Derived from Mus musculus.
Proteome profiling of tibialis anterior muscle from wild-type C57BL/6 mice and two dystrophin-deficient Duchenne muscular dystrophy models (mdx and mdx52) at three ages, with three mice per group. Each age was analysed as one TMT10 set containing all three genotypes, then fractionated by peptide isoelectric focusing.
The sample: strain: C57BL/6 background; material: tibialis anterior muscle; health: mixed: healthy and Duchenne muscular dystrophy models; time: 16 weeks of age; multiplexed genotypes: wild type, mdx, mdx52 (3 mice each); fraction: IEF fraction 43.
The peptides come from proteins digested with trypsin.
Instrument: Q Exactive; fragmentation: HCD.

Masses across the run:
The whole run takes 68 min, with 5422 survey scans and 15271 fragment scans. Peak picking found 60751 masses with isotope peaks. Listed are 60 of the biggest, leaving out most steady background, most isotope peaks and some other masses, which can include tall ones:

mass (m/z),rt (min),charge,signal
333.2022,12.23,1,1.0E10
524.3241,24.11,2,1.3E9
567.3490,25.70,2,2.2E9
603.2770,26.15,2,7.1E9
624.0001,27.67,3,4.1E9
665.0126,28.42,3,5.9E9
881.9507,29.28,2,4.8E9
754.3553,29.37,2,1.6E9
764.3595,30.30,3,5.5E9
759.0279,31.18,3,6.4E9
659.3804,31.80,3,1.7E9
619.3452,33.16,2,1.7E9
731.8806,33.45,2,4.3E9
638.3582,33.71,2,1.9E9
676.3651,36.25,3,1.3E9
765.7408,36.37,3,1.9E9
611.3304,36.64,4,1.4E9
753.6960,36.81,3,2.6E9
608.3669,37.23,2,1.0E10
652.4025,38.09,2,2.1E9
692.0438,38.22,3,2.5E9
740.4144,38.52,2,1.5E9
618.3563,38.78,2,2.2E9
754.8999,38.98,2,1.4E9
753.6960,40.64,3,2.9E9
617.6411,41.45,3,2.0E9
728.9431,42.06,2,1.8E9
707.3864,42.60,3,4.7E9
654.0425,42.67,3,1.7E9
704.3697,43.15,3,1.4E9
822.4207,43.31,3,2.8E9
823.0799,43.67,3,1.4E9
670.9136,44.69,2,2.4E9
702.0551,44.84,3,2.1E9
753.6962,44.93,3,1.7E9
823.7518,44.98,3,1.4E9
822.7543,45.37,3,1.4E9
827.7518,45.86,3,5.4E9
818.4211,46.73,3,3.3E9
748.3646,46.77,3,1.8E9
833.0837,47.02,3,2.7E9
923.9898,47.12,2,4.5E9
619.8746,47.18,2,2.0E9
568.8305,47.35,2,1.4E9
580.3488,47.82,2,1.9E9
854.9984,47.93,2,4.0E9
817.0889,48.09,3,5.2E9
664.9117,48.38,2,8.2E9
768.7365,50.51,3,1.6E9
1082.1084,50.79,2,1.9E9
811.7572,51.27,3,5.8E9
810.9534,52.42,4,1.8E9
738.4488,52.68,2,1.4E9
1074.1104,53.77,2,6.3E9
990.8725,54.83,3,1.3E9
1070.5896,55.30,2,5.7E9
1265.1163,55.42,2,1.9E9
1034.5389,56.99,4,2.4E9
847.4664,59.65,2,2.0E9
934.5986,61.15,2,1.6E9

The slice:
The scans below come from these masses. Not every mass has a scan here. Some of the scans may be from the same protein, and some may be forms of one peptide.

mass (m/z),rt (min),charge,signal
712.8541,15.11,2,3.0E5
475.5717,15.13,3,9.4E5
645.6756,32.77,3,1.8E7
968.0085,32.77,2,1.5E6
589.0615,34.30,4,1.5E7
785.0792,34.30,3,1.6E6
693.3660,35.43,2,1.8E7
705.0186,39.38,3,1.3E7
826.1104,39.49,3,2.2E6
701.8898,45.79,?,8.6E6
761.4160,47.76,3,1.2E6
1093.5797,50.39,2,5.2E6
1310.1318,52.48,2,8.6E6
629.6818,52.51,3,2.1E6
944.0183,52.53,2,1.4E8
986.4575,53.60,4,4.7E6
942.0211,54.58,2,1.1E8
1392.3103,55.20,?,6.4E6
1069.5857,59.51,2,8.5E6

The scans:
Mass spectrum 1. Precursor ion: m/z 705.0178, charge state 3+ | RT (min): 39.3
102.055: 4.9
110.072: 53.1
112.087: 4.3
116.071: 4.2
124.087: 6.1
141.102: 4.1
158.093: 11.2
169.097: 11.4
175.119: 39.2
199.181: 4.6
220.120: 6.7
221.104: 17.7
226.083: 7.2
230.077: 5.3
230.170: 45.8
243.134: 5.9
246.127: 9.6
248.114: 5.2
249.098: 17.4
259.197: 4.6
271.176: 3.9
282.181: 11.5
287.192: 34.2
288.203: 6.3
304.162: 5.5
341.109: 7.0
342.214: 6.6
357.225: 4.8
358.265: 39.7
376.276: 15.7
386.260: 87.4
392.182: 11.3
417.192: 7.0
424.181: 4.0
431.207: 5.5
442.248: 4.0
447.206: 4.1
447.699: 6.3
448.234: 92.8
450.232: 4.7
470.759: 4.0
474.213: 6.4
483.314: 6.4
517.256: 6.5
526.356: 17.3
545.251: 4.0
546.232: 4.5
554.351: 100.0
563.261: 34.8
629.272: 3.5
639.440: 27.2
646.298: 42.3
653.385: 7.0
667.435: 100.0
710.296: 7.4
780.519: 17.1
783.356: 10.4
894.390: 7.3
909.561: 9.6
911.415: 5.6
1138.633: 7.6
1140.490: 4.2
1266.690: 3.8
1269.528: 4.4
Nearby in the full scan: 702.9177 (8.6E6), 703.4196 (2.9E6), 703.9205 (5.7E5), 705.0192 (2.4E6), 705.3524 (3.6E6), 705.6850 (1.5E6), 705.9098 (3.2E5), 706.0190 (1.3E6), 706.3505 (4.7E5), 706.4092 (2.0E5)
Best hit: [+229.1629]-GVPALIENDQHM[+15.9949]N[+0.9840]C[+57.0215]IR (0.99)
From: Glycogen debranching enzyme (Agl, F8VPN4)
Fragment ions:
m/z 667.435: b5
m/z 554.351: b4
m/z 448.234: y3
m/z 386.260: b2
m/z 110.072: imm(H)
m/z 230.170: intact tag
m/z 646.298: y5-CH4SO
m/z 358.265: a2
m/z 175.119: y1
m/z 563.261: y4
m/z 287.192: b1
m/z 639.440: a5
m/z 526.356: a4
m/z 780.519: b6
m/z 282.181: internal PAL
m/z 169.097: internal PA
m/z 392.182: y6-CH4SO^2
m/z 158.093: y1-NH3
m/z 783.356: y6-CH4SO
m/z 909.561: b7
m/z 1138.633: b9
m/z 710.296: y5
m/z 483.314: b3
m/z 288.203: y2
m/z 243.134: internal IE
m/z 911.415: y7-CH4SO
m/z 431.207: y3-NH3
m/z 230.077: internal ND
m/z 102.055: imm(E)
m/z 259.197: a1
m/z 546.232: y4-NH3
m/z 1269.528: y10-CH4SO
m/z 112.087: imm(R-NH3)
m/z 1140.490: y9-CH4SO
m/z 141.102: internal PA-CO
m/z 424.181: y6^2
m/z 545.251: y4-H2O
m/z 271.176: y2-NH3
m/z 1266.690: b10

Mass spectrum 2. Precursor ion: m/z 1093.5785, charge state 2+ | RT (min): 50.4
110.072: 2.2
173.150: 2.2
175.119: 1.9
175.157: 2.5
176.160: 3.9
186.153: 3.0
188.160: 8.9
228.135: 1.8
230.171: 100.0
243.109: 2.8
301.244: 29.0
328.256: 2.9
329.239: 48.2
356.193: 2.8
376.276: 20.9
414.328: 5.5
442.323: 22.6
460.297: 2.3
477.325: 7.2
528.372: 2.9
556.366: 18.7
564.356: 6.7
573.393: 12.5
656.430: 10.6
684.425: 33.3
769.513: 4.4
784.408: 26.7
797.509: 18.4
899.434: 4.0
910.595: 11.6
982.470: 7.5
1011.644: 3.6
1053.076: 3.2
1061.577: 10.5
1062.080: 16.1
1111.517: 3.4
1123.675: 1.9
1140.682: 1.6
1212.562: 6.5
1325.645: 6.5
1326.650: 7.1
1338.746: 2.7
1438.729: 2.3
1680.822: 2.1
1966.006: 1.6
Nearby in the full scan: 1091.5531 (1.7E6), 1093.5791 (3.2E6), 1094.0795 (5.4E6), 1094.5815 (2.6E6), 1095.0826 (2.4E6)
Best hit: [+229.1629]-VINQILTEM[+15.9949]DGM[+31.9898]STK[+229.1629] (0.85)
From: Transitional endoplasmic reticulum ATPase (Vcp, Q01853)
Fragment ions:
m/z 230.171: intact tag
m/z 329.239: b1
m/z 684.425: b4
m/z 301.244: a1
m/z 784.408: y5
m/z 442.323: b2
m/z 376.276: y1
m/z 556.366: b3
m/z 797.509: b5
m/z 1062.080: precursor-CH4SO^2 isotope
m/z 910.595: b6
m/z 656.430: a4
m/z 1061.577: precursor-CH4SO^2
m/z 982.470: y7-CH4SO
m/z 477.325: y2
m/z 1326.650: y10-CH4SO isotope
m/z 564.356: y3
m/z 1325.645: y10-CH4SO
m/z 1212.562: y9-CH4SO
m/z 414.328: a2
m/z 769.513: a5
m/z 899.434: y6
m/z 1011.644: b7
m/z 1111.517: y8-CH4SO
m/z 528.372: a3
m/z 356.193: internal INQ
m/z 243.109: internal NQ
m/z 1338.746: b10-CH4SO
m/z 460.297: y2-NH3
m/z 1438.729: y11-CH4SO
m/z 228.135: internal IN
m/z 1140.682: b8

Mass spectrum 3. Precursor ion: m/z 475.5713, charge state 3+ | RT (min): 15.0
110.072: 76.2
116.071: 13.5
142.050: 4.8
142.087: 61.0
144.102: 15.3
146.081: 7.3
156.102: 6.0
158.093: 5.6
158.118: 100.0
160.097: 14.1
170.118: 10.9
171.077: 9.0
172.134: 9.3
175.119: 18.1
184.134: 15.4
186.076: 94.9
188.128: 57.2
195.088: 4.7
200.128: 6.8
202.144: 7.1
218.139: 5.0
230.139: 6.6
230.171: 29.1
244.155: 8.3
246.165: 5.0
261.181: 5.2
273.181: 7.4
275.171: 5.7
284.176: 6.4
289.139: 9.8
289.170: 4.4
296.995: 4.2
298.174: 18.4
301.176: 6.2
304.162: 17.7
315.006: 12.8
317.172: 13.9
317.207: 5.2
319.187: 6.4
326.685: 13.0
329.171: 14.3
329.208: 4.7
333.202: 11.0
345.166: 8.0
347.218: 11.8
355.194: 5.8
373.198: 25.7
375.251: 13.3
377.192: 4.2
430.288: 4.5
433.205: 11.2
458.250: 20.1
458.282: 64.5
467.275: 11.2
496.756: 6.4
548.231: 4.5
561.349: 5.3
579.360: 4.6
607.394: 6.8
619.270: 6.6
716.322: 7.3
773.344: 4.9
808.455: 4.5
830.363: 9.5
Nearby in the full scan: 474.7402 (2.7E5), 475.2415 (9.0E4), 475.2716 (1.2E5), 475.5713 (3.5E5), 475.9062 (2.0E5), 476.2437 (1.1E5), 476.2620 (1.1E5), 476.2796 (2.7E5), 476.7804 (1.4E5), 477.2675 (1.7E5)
Best hit: [+229.1629]-K[+100.0160]HGGPADEER (0.90)
From: Superoxide dismutase [Cu-Zn] (Sod1, P08228)
Fragment ions:
m/z 110.072: imm(H)
m/z 458.282: b1
m/z 230.171: intact tag
m/z 298.174: b2^2
m/z 175.119: y1
m/z 304.162: y2
m/z 326.685: b3^2
m/z 433.205: y3
m/z 830.363: y8
m/z 716.322: y6
m/z 619.270: y5
m/z 496.756: b7^2
m/z 355.194: b4^2
m/z 158.093: y1-NH3
m/z 773.344: y7
m/z 548.231: y4
m/z 430.288: a1
m/z 289.170: b2-H2O^2

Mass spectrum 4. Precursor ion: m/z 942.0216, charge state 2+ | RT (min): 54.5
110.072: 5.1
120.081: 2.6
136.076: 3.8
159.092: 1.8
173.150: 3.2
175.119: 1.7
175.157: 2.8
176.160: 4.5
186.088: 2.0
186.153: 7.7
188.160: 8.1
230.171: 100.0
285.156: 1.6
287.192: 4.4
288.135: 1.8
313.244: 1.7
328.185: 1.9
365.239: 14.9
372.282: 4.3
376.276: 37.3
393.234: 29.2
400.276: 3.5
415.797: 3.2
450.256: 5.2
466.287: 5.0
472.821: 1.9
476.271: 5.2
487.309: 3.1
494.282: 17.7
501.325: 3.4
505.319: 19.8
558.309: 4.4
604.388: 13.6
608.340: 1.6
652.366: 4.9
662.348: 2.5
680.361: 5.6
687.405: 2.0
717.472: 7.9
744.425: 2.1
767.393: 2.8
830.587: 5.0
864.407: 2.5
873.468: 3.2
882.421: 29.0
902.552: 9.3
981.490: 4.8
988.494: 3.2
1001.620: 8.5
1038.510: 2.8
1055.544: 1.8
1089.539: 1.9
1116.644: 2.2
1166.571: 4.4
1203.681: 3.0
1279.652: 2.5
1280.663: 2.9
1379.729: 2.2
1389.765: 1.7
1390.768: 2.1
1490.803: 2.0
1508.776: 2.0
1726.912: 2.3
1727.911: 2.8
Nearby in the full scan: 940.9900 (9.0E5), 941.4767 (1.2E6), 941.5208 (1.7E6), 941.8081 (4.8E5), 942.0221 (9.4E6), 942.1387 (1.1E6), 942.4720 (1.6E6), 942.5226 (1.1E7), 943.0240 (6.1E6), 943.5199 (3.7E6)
Best hit: [+229.1629]-YTWSDVGQLVEK[+229.1629] (0.99)
From: Glycogen debranching enzyme (Agl, F8VPN4)
Fragment ions:
m/z 230.171: intact tag
m/z 376.276: y1
m/z 393.234: b1
m/z 882.421: b5
m/z 505.319: y2
m/z 494.282: b2
m/z 365.239: a1
m/z 604.388: y3
m/z 902.552: y6
m/z 1001.620: y7
m/z 717.472: y4
m/z 680.361: b3
m/z 476.271: b2-H2O
m/z 466.287: a2
m/z 652.366: a3
m/z 981.490: b6
m/z 1166.571: b8
m/z 136.076: imm(Y)
m/z 487.309: y2-H2O
m/z 1203.681: y9
m/z 1280.663: b9 isotope
m/z 1038.510: b7
m/z 767.393: b4
m/z 864.407: b5-H2O
m/z 1279.652: b9
m/z 662.348: b3-H2O
m/z 1116.644: y8
m/z 1390.768: y10 isotope
m/z 186.088: internal GQ
m/z 1490.803: y11
m/z 288.135: internal TW
m/z 159.092: imm(W)
m/z 1389.765: y10
m/z 285.156: internal VGQ

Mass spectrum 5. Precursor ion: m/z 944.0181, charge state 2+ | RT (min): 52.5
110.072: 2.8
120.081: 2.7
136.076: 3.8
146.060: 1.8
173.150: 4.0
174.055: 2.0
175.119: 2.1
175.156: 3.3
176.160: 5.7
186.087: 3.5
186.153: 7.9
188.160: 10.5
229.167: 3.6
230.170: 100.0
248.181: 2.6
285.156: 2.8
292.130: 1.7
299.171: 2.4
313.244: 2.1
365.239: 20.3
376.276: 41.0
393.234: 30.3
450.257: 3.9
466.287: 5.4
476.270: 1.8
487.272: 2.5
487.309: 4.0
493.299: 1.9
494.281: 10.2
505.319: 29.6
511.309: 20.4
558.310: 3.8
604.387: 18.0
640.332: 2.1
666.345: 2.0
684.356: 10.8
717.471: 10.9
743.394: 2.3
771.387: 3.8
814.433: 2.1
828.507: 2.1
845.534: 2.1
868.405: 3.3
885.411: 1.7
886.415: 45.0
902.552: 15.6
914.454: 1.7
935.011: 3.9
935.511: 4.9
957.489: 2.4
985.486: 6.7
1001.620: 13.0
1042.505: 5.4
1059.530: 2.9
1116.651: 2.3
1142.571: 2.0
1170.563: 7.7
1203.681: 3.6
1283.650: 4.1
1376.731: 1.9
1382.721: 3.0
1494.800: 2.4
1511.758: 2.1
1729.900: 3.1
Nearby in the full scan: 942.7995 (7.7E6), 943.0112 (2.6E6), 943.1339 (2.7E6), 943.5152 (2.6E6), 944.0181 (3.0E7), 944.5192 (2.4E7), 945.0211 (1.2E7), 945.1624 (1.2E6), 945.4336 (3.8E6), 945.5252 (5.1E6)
Relative to scan 4, this peptide measures about 3.99 Da heavier. The peaks in common include scan 4's y1, y2, y3, y4, y6, y7, y8 and y9. Moved by the same mass: that scan's b3 to 684.356, b4 to 771.387, b5 to 886.415, b6 to 985.486, b7 to 1042.505.
Best hit: [+229.1629]-YTW[+3.9949]SDVGQLVEK[+229.1629] (0.90)
From: Glycogen debranching enzyme (Agl, F8VPN4)
Fragment ions:
m/z 230.170: intact tag
m/z 886.415: b5
m/z 376.276: y1
m/z 393.234: b1
m/z 505.319: y2
m/z 365.239: a1
m/z 604.387: y3
m/z 902.552: y6
m/z 1001.620: y7
m/z 717.471: y4
m/z 684.356: b3
m/z 494.281: b2
m/z 1170.563: b8
m/z 985.486: b6
m/z 1042.505: b7
m/z 466.287: a2
m/z 935.511: precursor-NH3^2
m/z 1283.650: b9
m/z 487.309: y2-H2O
m/z 935.011: precursor-H2O^2
m/z 136.076: imm(Y)
m/z 771.387: b4
m/z 1203.681: y9
m/z 186.087: internal GQ
m/z 868.405: b5-H2O
m/z 1382.721: b10
m/z 285.156: internal VGQ
m/z 957.489: a6
m/z 1494.800: y11
m/z 299.171: internal GQL
m/z 743.394: a4
m/z 1116.651: y8
m/z 845.534: y5
m/z 1511.758: b11
m/z 828.507: y5-NH3
m/z 1142.571: a8
m/z 666.345: b3-H2O
m/z 1376.731: y10-NH3
m/z 476.270: b2-H2O
m/z 292.130: internal TW[+3.9949]

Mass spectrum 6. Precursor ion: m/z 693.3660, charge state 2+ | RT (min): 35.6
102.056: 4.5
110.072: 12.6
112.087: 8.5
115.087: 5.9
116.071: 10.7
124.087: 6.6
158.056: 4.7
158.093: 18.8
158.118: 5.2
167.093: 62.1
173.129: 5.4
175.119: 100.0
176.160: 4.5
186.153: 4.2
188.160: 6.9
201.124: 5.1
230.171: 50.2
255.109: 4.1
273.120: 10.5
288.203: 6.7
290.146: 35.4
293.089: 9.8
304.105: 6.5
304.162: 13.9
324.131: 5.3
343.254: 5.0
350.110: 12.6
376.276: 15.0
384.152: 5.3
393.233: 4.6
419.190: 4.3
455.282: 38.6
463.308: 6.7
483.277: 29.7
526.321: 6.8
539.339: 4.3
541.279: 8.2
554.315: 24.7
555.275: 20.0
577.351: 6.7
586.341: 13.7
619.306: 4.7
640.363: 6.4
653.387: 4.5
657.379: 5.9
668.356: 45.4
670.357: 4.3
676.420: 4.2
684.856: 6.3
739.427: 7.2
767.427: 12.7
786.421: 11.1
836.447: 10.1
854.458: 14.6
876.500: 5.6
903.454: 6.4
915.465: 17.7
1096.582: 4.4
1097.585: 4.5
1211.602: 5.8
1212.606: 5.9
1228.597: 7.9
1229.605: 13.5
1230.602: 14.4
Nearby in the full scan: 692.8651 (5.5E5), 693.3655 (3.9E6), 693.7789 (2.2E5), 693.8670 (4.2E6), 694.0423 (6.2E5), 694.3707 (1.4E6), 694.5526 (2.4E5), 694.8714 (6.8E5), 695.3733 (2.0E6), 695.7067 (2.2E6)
Best hit: [+229.1629]-D[-18.0106]GVANVSIEDR (0.85)
From: Superoxide dismutase [Cu-Zn] (Sod1, P08228)
Fragment ions:
m/z 175.119: y1
m/z 230.171: intact tag
m/z 668.356: b5
m/z 455.282: a3
m/z 290.146: y2
m/z 483.277: b3
m/z 554.315: b4
m/z 158.093: y1-NH3
m/z 854.458: b7
m/z 767.427: b6
m/z 273.120: y2-NH3
m/z 836.447: b7-H2O
m/z 112.087: imm(R-NH3)
m/z 739.427: a6
m/z 526.321: a4
m/z 640.363: a5
m/z 903.454: y8
m/z 684.856: precursor-NH3^2
m/z 1212.606: b10 isotope
m/z 1211.602: b10
m/z 173.129: internal SI-CO
m/z 201.124: internal SI
m/z 619.306: y5
m/z 102.056: imm(E)
m/z 1097.585: b9 isotope
m/z 1096.582: b9
m/z 419.190: y3

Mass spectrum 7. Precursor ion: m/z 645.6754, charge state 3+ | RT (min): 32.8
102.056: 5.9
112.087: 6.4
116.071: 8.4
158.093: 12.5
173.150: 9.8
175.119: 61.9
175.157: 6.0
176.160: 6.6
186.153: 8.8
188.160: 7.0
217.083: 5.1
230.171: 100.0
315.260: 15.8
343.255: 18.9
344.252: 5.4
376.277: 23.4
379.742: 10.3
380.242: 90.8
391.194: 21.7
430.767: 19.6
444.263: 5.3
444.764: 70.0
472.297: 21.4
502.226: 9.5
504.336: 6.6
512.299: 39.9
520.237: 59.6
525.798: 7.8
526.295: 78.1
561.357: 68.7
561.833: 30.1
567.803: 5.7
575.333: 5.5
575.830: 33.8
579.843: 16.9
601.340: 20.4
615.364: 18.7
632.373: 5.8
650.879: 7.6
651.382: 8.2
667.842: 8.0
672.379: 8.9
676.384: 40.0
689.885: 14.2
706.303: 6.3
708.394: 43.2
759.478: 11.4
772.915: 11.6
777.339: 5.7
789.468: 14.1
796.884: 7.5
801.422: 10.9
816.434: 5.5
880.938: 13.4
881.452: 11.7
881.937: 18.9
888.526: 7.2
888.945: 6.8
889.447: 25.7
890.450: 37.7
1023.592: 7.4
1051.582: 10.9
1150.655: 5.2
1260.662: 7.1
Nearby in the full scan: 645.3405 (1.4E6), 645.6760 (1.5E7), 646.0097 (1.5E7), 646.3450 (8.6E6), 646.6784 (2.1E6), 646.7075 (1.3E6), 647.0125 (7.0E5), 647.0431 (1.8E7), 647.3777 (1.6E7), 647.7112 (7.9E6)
Best hit: [+229.1629]-LEEAEK[+229.1629]AADESER (0.99)
From: Tropomyosin alpha-1 chain (Tpm1, P58771) (or a close relative)
Fragment ions:
m/z 230.171: intact tag
m/z 175.119: y1
m/z 520.237: y4
m/z 708.394: b9^2
m/z 391.194: y3
m/z 472.297: b2
m/z 601.340: b3
m/z 343.255: b1
m/z 615.364: b7^2
m/z 579.843: b6^2
m/z 315.260: a1
m/z 158.093: y1-NH3
m/z 772.915: b10^2
m/z 801.422: b5
m/z 502.226: y4-H2O
m/z 672.379: b4
m/z 651.382: b8^2 isotope
m/z 667.842: y10^2
m/z 650.879: b8^2
m/z 796.884: y12^2
m/z 112.087: imm(R-NH3)
m/z 706.303: y6
m/z 102.056: imm(E)
m/z 777.339: y7
m/z 567.803: y8^2
m/z 816.434: b11^2

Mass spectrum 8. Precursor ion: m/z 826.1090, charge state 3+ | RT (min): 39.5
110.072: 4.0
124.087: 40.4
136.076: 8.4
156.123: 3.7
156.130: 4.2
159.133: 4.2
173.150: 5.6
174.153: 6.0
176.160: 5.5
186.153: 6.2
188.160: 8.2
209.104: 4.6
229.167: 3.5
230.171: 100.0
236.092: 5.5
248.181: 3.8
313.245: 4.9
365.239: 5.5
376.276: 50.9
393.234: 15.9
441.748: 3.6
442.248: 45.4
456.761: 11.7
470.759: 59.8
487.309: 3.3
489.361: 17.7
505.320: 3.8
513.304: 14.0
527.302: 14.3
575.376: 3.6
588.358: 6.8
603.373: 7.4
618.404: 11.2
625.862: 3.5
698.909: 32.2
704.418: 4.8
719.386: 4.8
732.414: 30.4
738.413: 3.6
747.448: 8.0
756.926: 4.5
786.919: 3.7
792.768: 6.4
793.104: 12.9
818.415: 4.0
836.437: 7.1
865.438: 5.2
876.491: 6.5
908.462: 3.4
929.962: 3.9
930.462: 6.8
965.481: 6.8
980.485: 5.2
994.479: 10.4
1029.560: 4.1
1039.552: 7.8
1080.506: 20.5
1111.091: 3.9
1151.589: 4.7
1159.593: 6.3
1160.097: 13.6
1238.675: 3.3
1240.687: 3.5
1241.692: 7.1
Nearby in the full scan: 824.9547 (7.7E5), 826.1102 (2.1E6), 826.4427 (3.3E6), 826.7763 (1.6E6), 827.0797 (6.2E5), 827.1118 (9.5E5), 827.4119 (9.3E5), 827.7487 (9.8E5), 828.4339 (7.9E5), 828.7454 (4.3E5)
Best hit: [+229.1629]-YSQK[+100.0160]EDK[+229.1629]YEEEIK[+229.1629] (0.85)
From: Tropomyosin alpha-1 chain (Tpm1, P58771) (or a close relative)
Fragment ions:
m/z 230.171: intact tag
m/z 376.276: y1
m/z 698.909: y7^2
m/z 1080.506: b6
m/z 489.361: y2
m/z 393.234: b1
m/z 618.404: y3
m/z 994.479: b11^2
m/z 136.076: imm(Y)
m/z 747.448: y4
m/z 1039.552: y6
m/z 836.437: b4
m/z 965.481: b5
m/z 930.462: b10^2 isotope
m/z 876.491: y5
m/z 365.239: a1
m/z 865.438: b9^2
m/z 719.386: b7^2
m/z 929.962: b10^2

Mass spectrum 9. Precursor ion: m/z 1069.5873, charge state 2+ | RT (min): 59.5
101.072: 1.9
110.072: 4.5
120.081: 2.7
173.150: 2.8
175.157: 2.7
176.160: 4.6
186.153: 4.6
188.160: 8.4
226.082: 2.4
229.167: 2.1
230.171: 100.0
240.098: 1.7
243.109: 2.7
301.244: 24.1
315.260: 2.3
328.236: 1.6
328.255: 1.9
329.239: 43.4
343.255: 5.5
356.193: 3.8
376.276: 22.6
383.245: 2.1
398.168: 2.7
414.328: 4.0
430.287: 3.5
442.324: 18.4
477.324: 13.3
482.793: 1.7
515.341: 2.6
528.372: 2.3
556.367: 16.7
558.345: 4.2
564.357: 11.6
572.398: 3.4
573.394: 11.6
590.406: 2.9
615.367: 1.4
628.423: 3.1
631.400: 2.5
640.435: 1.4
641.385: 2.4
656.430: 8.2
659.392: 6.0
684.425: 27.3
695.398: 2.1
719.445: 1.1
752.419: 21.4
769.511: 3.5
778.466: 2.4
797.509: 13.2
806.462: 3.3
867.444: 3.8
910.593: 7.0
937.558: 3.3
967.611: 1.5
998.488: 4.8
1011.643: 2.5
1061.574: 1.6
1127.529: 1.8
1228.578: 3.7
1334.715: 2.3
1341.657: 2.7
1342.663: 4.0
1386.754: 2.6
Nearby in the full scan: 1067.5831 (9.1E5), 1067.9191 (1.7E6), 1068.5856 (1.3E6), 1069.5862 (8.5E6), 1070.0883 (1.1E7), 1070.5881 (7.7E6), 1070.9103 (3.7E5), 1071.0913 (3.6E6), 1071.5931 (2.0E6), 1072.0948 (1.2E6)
Compared with scan 2, this peptide measures about 47.98 Da lighter. Recurring here: that scan's b3, b4, b5, b6, b7, y1, y2 and y3.
Best hit: [+229.1629]-VINQILTEMDGMSTK[+229.1629] (0.99)
From: Transitional endoplasmic reticulum ATPase (Vcp, Q01853)
Fragment ions:
m/z 230.171: intact tag
m/z 329.239: b1
m/z 684.425: b4
m/z 301.244: a1
m/z 376.276: y1
m/z 752.419: y5
m/z 442.324: b2
m/z 556.367: b3
m/z 477.324: y2
m/z 797.509: b5
m/z 564.357: y3
m/z 656.430: a4
m/z 910.593: b6
m/z 998.488: y7
m/z 1342.663: y10 isotope
m/z 414.328: a2
m/z 867.444: y6
m/z 356.193: internal INQ
m/z 1228.578: y9
m/z 769.511: a5
m/z 1341.657: y10
m/z 243.109: internal NQ
m/z 1386.754: b10
m/z 1011.643: b7
m/z 528.372: a3
m/z 695.398: y4
m/z 101.072: imm(Q)
m/z 1127.529: y8

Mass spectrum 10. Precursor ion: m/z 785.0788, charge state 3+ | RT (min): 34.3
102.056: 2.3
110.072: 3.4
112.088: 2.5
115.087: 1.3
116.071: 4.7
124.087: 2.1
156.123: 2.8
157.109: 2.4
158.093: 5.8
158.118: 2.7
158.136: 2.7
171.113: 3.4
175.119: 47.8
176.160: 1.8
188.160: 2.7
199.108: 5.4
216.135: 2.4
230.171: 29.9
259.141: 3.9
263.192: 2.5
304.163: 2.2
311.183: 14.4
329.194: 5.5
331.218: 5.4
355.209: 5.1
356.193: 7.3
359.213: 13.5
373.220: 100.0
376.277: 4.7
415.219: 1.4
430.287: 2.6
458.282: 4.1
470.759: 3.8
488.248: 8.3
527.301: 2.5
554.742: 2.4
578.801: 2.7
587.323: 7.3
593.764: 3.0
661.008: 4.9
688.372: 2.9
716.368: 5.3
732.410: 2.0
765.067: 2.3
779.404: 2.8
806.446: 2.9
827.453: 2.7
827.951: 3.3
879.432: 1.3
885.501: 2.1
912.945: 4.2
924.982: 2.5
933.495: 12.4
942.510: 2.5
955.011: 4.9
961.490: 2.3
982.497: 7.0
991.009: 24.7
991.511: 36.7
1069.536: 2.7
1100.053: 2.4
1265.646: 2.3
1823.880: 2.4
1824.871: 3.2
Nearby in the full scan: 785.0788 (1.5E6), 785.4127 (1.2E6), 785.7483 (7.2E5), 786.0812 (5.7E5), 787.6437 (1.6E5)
Best hit: [+229.1629]-EVEEYK[+229.1629]NFRPDDPTR (0.99)
From: Dynamin-2 (Dnm2, P39054)
Fragment ions:
m/z 373.220: y3
m/z 175.119: y1
m/z 991.511: b12^2 isotope
m/z 230.171: intact tag
m/z 991.009: b12^2
m/z 359.213: b1
m/z 933.495: b11^2
m/z 488.248: y4
m/z 356.193: y3-NH3
m/z 587.323: b3
m/z 982.497: b12-NH3^2
m/z 158.093: y1-NH3
m/z 331.218: a1
m/z 199.108: internal PT
m/z 716.368: b4
m/z 355.209: y3-H2O
m/z 458.282: b2
m/z 259.141: y2-NH3
m/z 171.113: internal PT-CO
m/z 827.951: b9^2 isotope
m/z 688.372: a4
m/z 779.404: precursor-NH3^3
m/z 827.453: b9^2
m/z 430.287: a2
m/z 112.088: imm(R-NH3)
m/z 924.982: b11-NH3^2
m/z 157.109: y1-H2O
m/z 102.056: imm(E)
m/z 879.432: b5

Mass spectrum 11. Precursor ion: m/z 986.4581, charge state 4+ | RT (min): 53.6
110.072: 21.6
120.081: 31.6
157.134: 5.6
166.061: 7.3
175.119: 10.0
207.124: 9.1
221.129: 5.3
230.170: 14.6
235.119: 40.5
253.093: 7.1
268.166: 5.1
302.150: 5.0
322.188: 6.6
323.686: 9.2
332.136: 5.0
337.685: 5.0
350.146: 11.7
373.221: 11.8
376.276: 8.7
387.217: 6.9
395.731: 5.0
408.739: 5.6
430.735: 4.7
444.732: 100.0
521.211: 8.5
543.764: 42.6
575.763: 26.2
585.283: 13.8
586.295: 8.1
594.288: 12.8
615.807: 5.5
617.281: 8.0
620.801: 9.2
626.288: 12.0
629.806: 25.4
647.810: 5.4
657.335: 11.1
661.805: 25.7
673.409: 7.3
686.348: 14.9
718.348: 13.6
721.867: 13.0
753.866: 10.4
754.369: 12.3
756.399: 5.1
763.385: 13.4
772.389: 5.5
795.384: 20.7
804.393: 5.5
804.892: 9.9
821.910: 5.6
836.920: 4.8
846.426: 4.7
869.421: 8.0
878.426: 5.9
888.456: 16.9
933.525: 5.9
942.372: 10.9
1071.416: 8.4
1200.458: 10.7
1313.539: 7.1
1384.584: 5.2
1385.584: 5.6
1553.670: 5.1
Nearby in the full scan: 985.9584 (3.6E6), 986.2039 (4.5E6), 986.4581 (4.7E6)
Best hit: [+229.1629]-RGC[+57.0215]AVDM[+15.9949]DTALATFIPHDNGPAAIEEC[+57.0215]C[+57.0215]NWFR via the M+3 peak (0.90); [+229.1629]-RGC[+57.0215]AVDM[+15.9949]DTALATFIPHDN[+0.9840]GPAAIEEC[+57.0215]C[+57.0215]NWFR via the M+2 peak (0.10)
From: Glycogen debranching enzyme (Agl, F8VPN4)
Fragment ions (best match):
m/z 444.732: b6^2
m/z 235.119: internal PH
m/z 120.081: imm(F)
m/z 575.763: b8^2
m/z 661.805: b10^2
m/z 110.072: imm(H)
m/z 795.384: b13-H2O^2
m/z 888.456: b6
m/z 230.170: intact tag
m/z 718.348: b11^2
m/z 754.369: b12^2 isotope
m/z 626.288: b9^2
m/z 350.146: internal PHD
m/z 657.335: b4-NH3
m/z 942.372: y6
m/z 1200.458: y8
m/z 753.866: b12^2
m/z 175.119: y1
m/z 804.892: b13^2 isotope
m/z 207.124: internal PH-CO
m/z 521.211: internal PHDNG
m/z 1071.416: y7
m/z 586.295: b3-NH3
m/z 617.281: b9-H2O^2
m/z 1313.539: y9
m/z 253.093: internal HD
m/z 387.217: b5^2
m/z 322.188: y2
m/z 1385.584: y10 isotope
m/z 804.393: b13^2
m/z 1384.584: y10
m/z 756.399: b5-NH3
m/z 337.685: b4^2

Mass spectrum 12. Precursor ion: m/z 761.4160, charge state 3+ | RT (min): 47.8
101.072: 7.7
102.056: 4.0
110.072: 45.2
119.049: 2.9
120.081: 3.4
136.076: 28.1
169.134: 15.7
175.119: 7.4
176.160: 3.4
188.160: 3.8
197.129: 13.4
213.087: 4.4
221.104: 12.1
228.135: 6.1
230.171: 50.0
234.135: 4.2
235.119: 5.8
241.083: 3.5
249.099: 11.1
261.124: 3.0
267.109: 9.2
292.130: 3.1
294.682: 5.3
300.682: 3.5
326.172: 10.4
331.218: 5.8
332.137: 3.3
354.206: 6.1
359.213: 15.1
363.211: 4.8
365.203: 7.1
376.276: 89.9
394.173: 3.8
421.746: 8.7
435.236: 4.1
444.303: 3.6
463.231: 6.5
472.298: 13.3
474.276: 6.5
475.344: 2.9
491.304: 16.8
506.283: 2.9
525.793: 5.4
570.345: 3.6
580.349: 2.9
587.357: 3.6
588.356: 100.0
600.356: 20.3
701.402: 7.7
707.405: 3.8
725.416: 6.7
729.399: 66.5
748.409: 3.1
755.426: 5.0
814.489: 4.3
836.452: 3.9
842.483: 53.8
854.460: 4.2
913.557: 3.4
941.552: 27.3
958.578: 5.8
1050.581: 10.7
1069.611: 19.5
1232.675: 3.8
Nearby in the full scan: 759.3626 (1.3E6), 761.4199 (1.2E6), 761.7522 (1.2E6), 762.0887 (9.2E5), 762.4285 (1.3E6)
Best hit: [+229.1629]-ELQELVQYPVEHPDK[+229.1629] (0.90)
From: Transitional endoplasmic reticulum ATPase (Vcp, Q01853)
Fragment ions:
m/z 588.356: y3
m/z 376.276: y1
m/z 729.399: b4
m/z 842.483: b5
m/z 230.171: intact tag
m/z 110.072: imm(H)
m/z 136.076: imm(Y)
m/z 941.552: b6
m/z 600.356: b3
m/z 1069.611: b7
m/z 491.304: y2
m/z 169.134: internal PV-CO
m/z 359.213: b1
m/z 197.129: internal PV
m/z 472.298: b2
m/z 249.099: internal EH-H2O
m/z 1050.581: y7
m/z 326.172: internal PVE
m/z 267.109: internal EH
m/z 701.402: a4
m/z 101.072: imm(Q)
m/z 725.416: y4
m/z 474.276: y2-NH3
m/z 463.231: internal PVEH
m/z 228.135: internal VQ
m/z 354.206: y4-H2O^2
m/z 331.218: a1
m/z 235.119: internal HP
m/z 525.793: y7^2
m/z 294.682: y3^2
m/z 363.211: y4^2
m/z 213.087: internal PD
m/z 814.489: a5
m/z 854.460: y5
m/z 102.056: imm(E)
m/z 836.452: y5-H2O
m/z 707.405: y4-H2O
m/z 1232.675: b8
m/z 570.345: y3-H2O
m/z 444.303: a2
m/z 913.557: a6
m/z 292.130: internal QY
m/z 261.124: internal YP

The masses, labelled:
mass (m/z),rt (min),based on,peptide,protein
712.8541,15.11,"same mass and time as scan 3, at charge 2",[+229.1629]-K[+100.0160]HGGPADEER,Sod1
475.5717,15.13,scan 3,[+229.1629]-K[+100.0160]HGGPADEER,Sod1
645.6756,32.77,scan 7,[+229.1629]-LEEAEK[+229.1629]AADESER,Tpm1 (or a close relative)
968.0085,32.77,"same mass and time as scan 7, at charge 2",[+229.1629]-LEEAEK[+229.1629]AADESER,Tpm1 (or a close relative)
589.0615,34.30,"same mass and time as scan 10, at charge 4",[+229.1629]-EVEEYK[+229.1629]NFRPDDPTR,Dnm2
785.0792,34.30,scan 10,[+229.1629]-EVEEYK[+229.1629]NFRPDDPTR,Dnm2
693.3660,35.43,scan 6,[+229.1629]-D[-18.0106]GVANVSIEDR,Sod1
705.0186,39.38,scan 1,[+229.1629]-GVPALIENDQHM[+15.9949]N[+0.9840]C[+57.0215]IR,Agl
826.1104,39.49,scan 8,[+229.1629]-YSQK[+100.0160]EDK[+229.1629]YEEEIK[+229.1629],Tpm1 (or a close relative)
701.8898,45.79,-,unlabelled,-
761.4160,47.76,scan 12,[+229.1629]-ELQELVQYPVEHPDK[+229.1629],Vcp
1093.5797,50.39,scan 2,[+229.1629]-VINQILTEM[+15.9949]DGM[+31.9898]STK[+229.1629],Vcp
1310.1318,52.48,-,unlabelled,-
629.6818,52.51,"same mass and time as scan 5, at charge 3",[+229.1629]-YTW[+3.9949]SDVGQLVEK[+229.1629],Agl
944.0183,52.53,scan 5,[+229.1629]-YTW[+3.9949]SDVGQLVEK[+229.1629],Agl
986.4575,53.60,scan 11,[+229.1629]-RGC[+57.0215]AVDM[+15.9949]DTALATFIPHDNGPAAIEEC[+57.0215]C[+57.0215]NWFR via the M+3 peak,Agl
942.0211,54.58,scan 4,[+229.1629]-YTWSDVGQLVEK[+229.1629],Agl
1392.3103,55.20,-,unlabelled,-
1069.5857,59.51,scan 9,[+229.1629]-VINQILTEMDGMSTK[+229.1629],Vcp

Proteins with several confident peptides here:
- Scans 1, 4, 5 and 11: 3 peptides of Glycogen debranching enzyme (Agl, F8VPN4). These scans cover residues 192-203, 270-285 and 344-375 of its 1532 residues.
- Scans 2, 9 and 12: 2 peptides of Transitional endoplasmic reticulum ATPase (Vcp, Q01853). These scans cover residues 488-502 and 600-614 of its 806 residues.
- Scans 3 and 6: 2 peptides of Superoxide dismutase [Cu-Zn] (Sod1, P08228). These scans cover residues 71-80 and 93-103 of its 154 residues.
- Scans 7 and 8: 2 peptides of Tropomyosin alpha-1 chain (Tpm1, P58771). These scans cover residues 113-125 and 214-226 of its 284 residues. Each could also come from a close relative.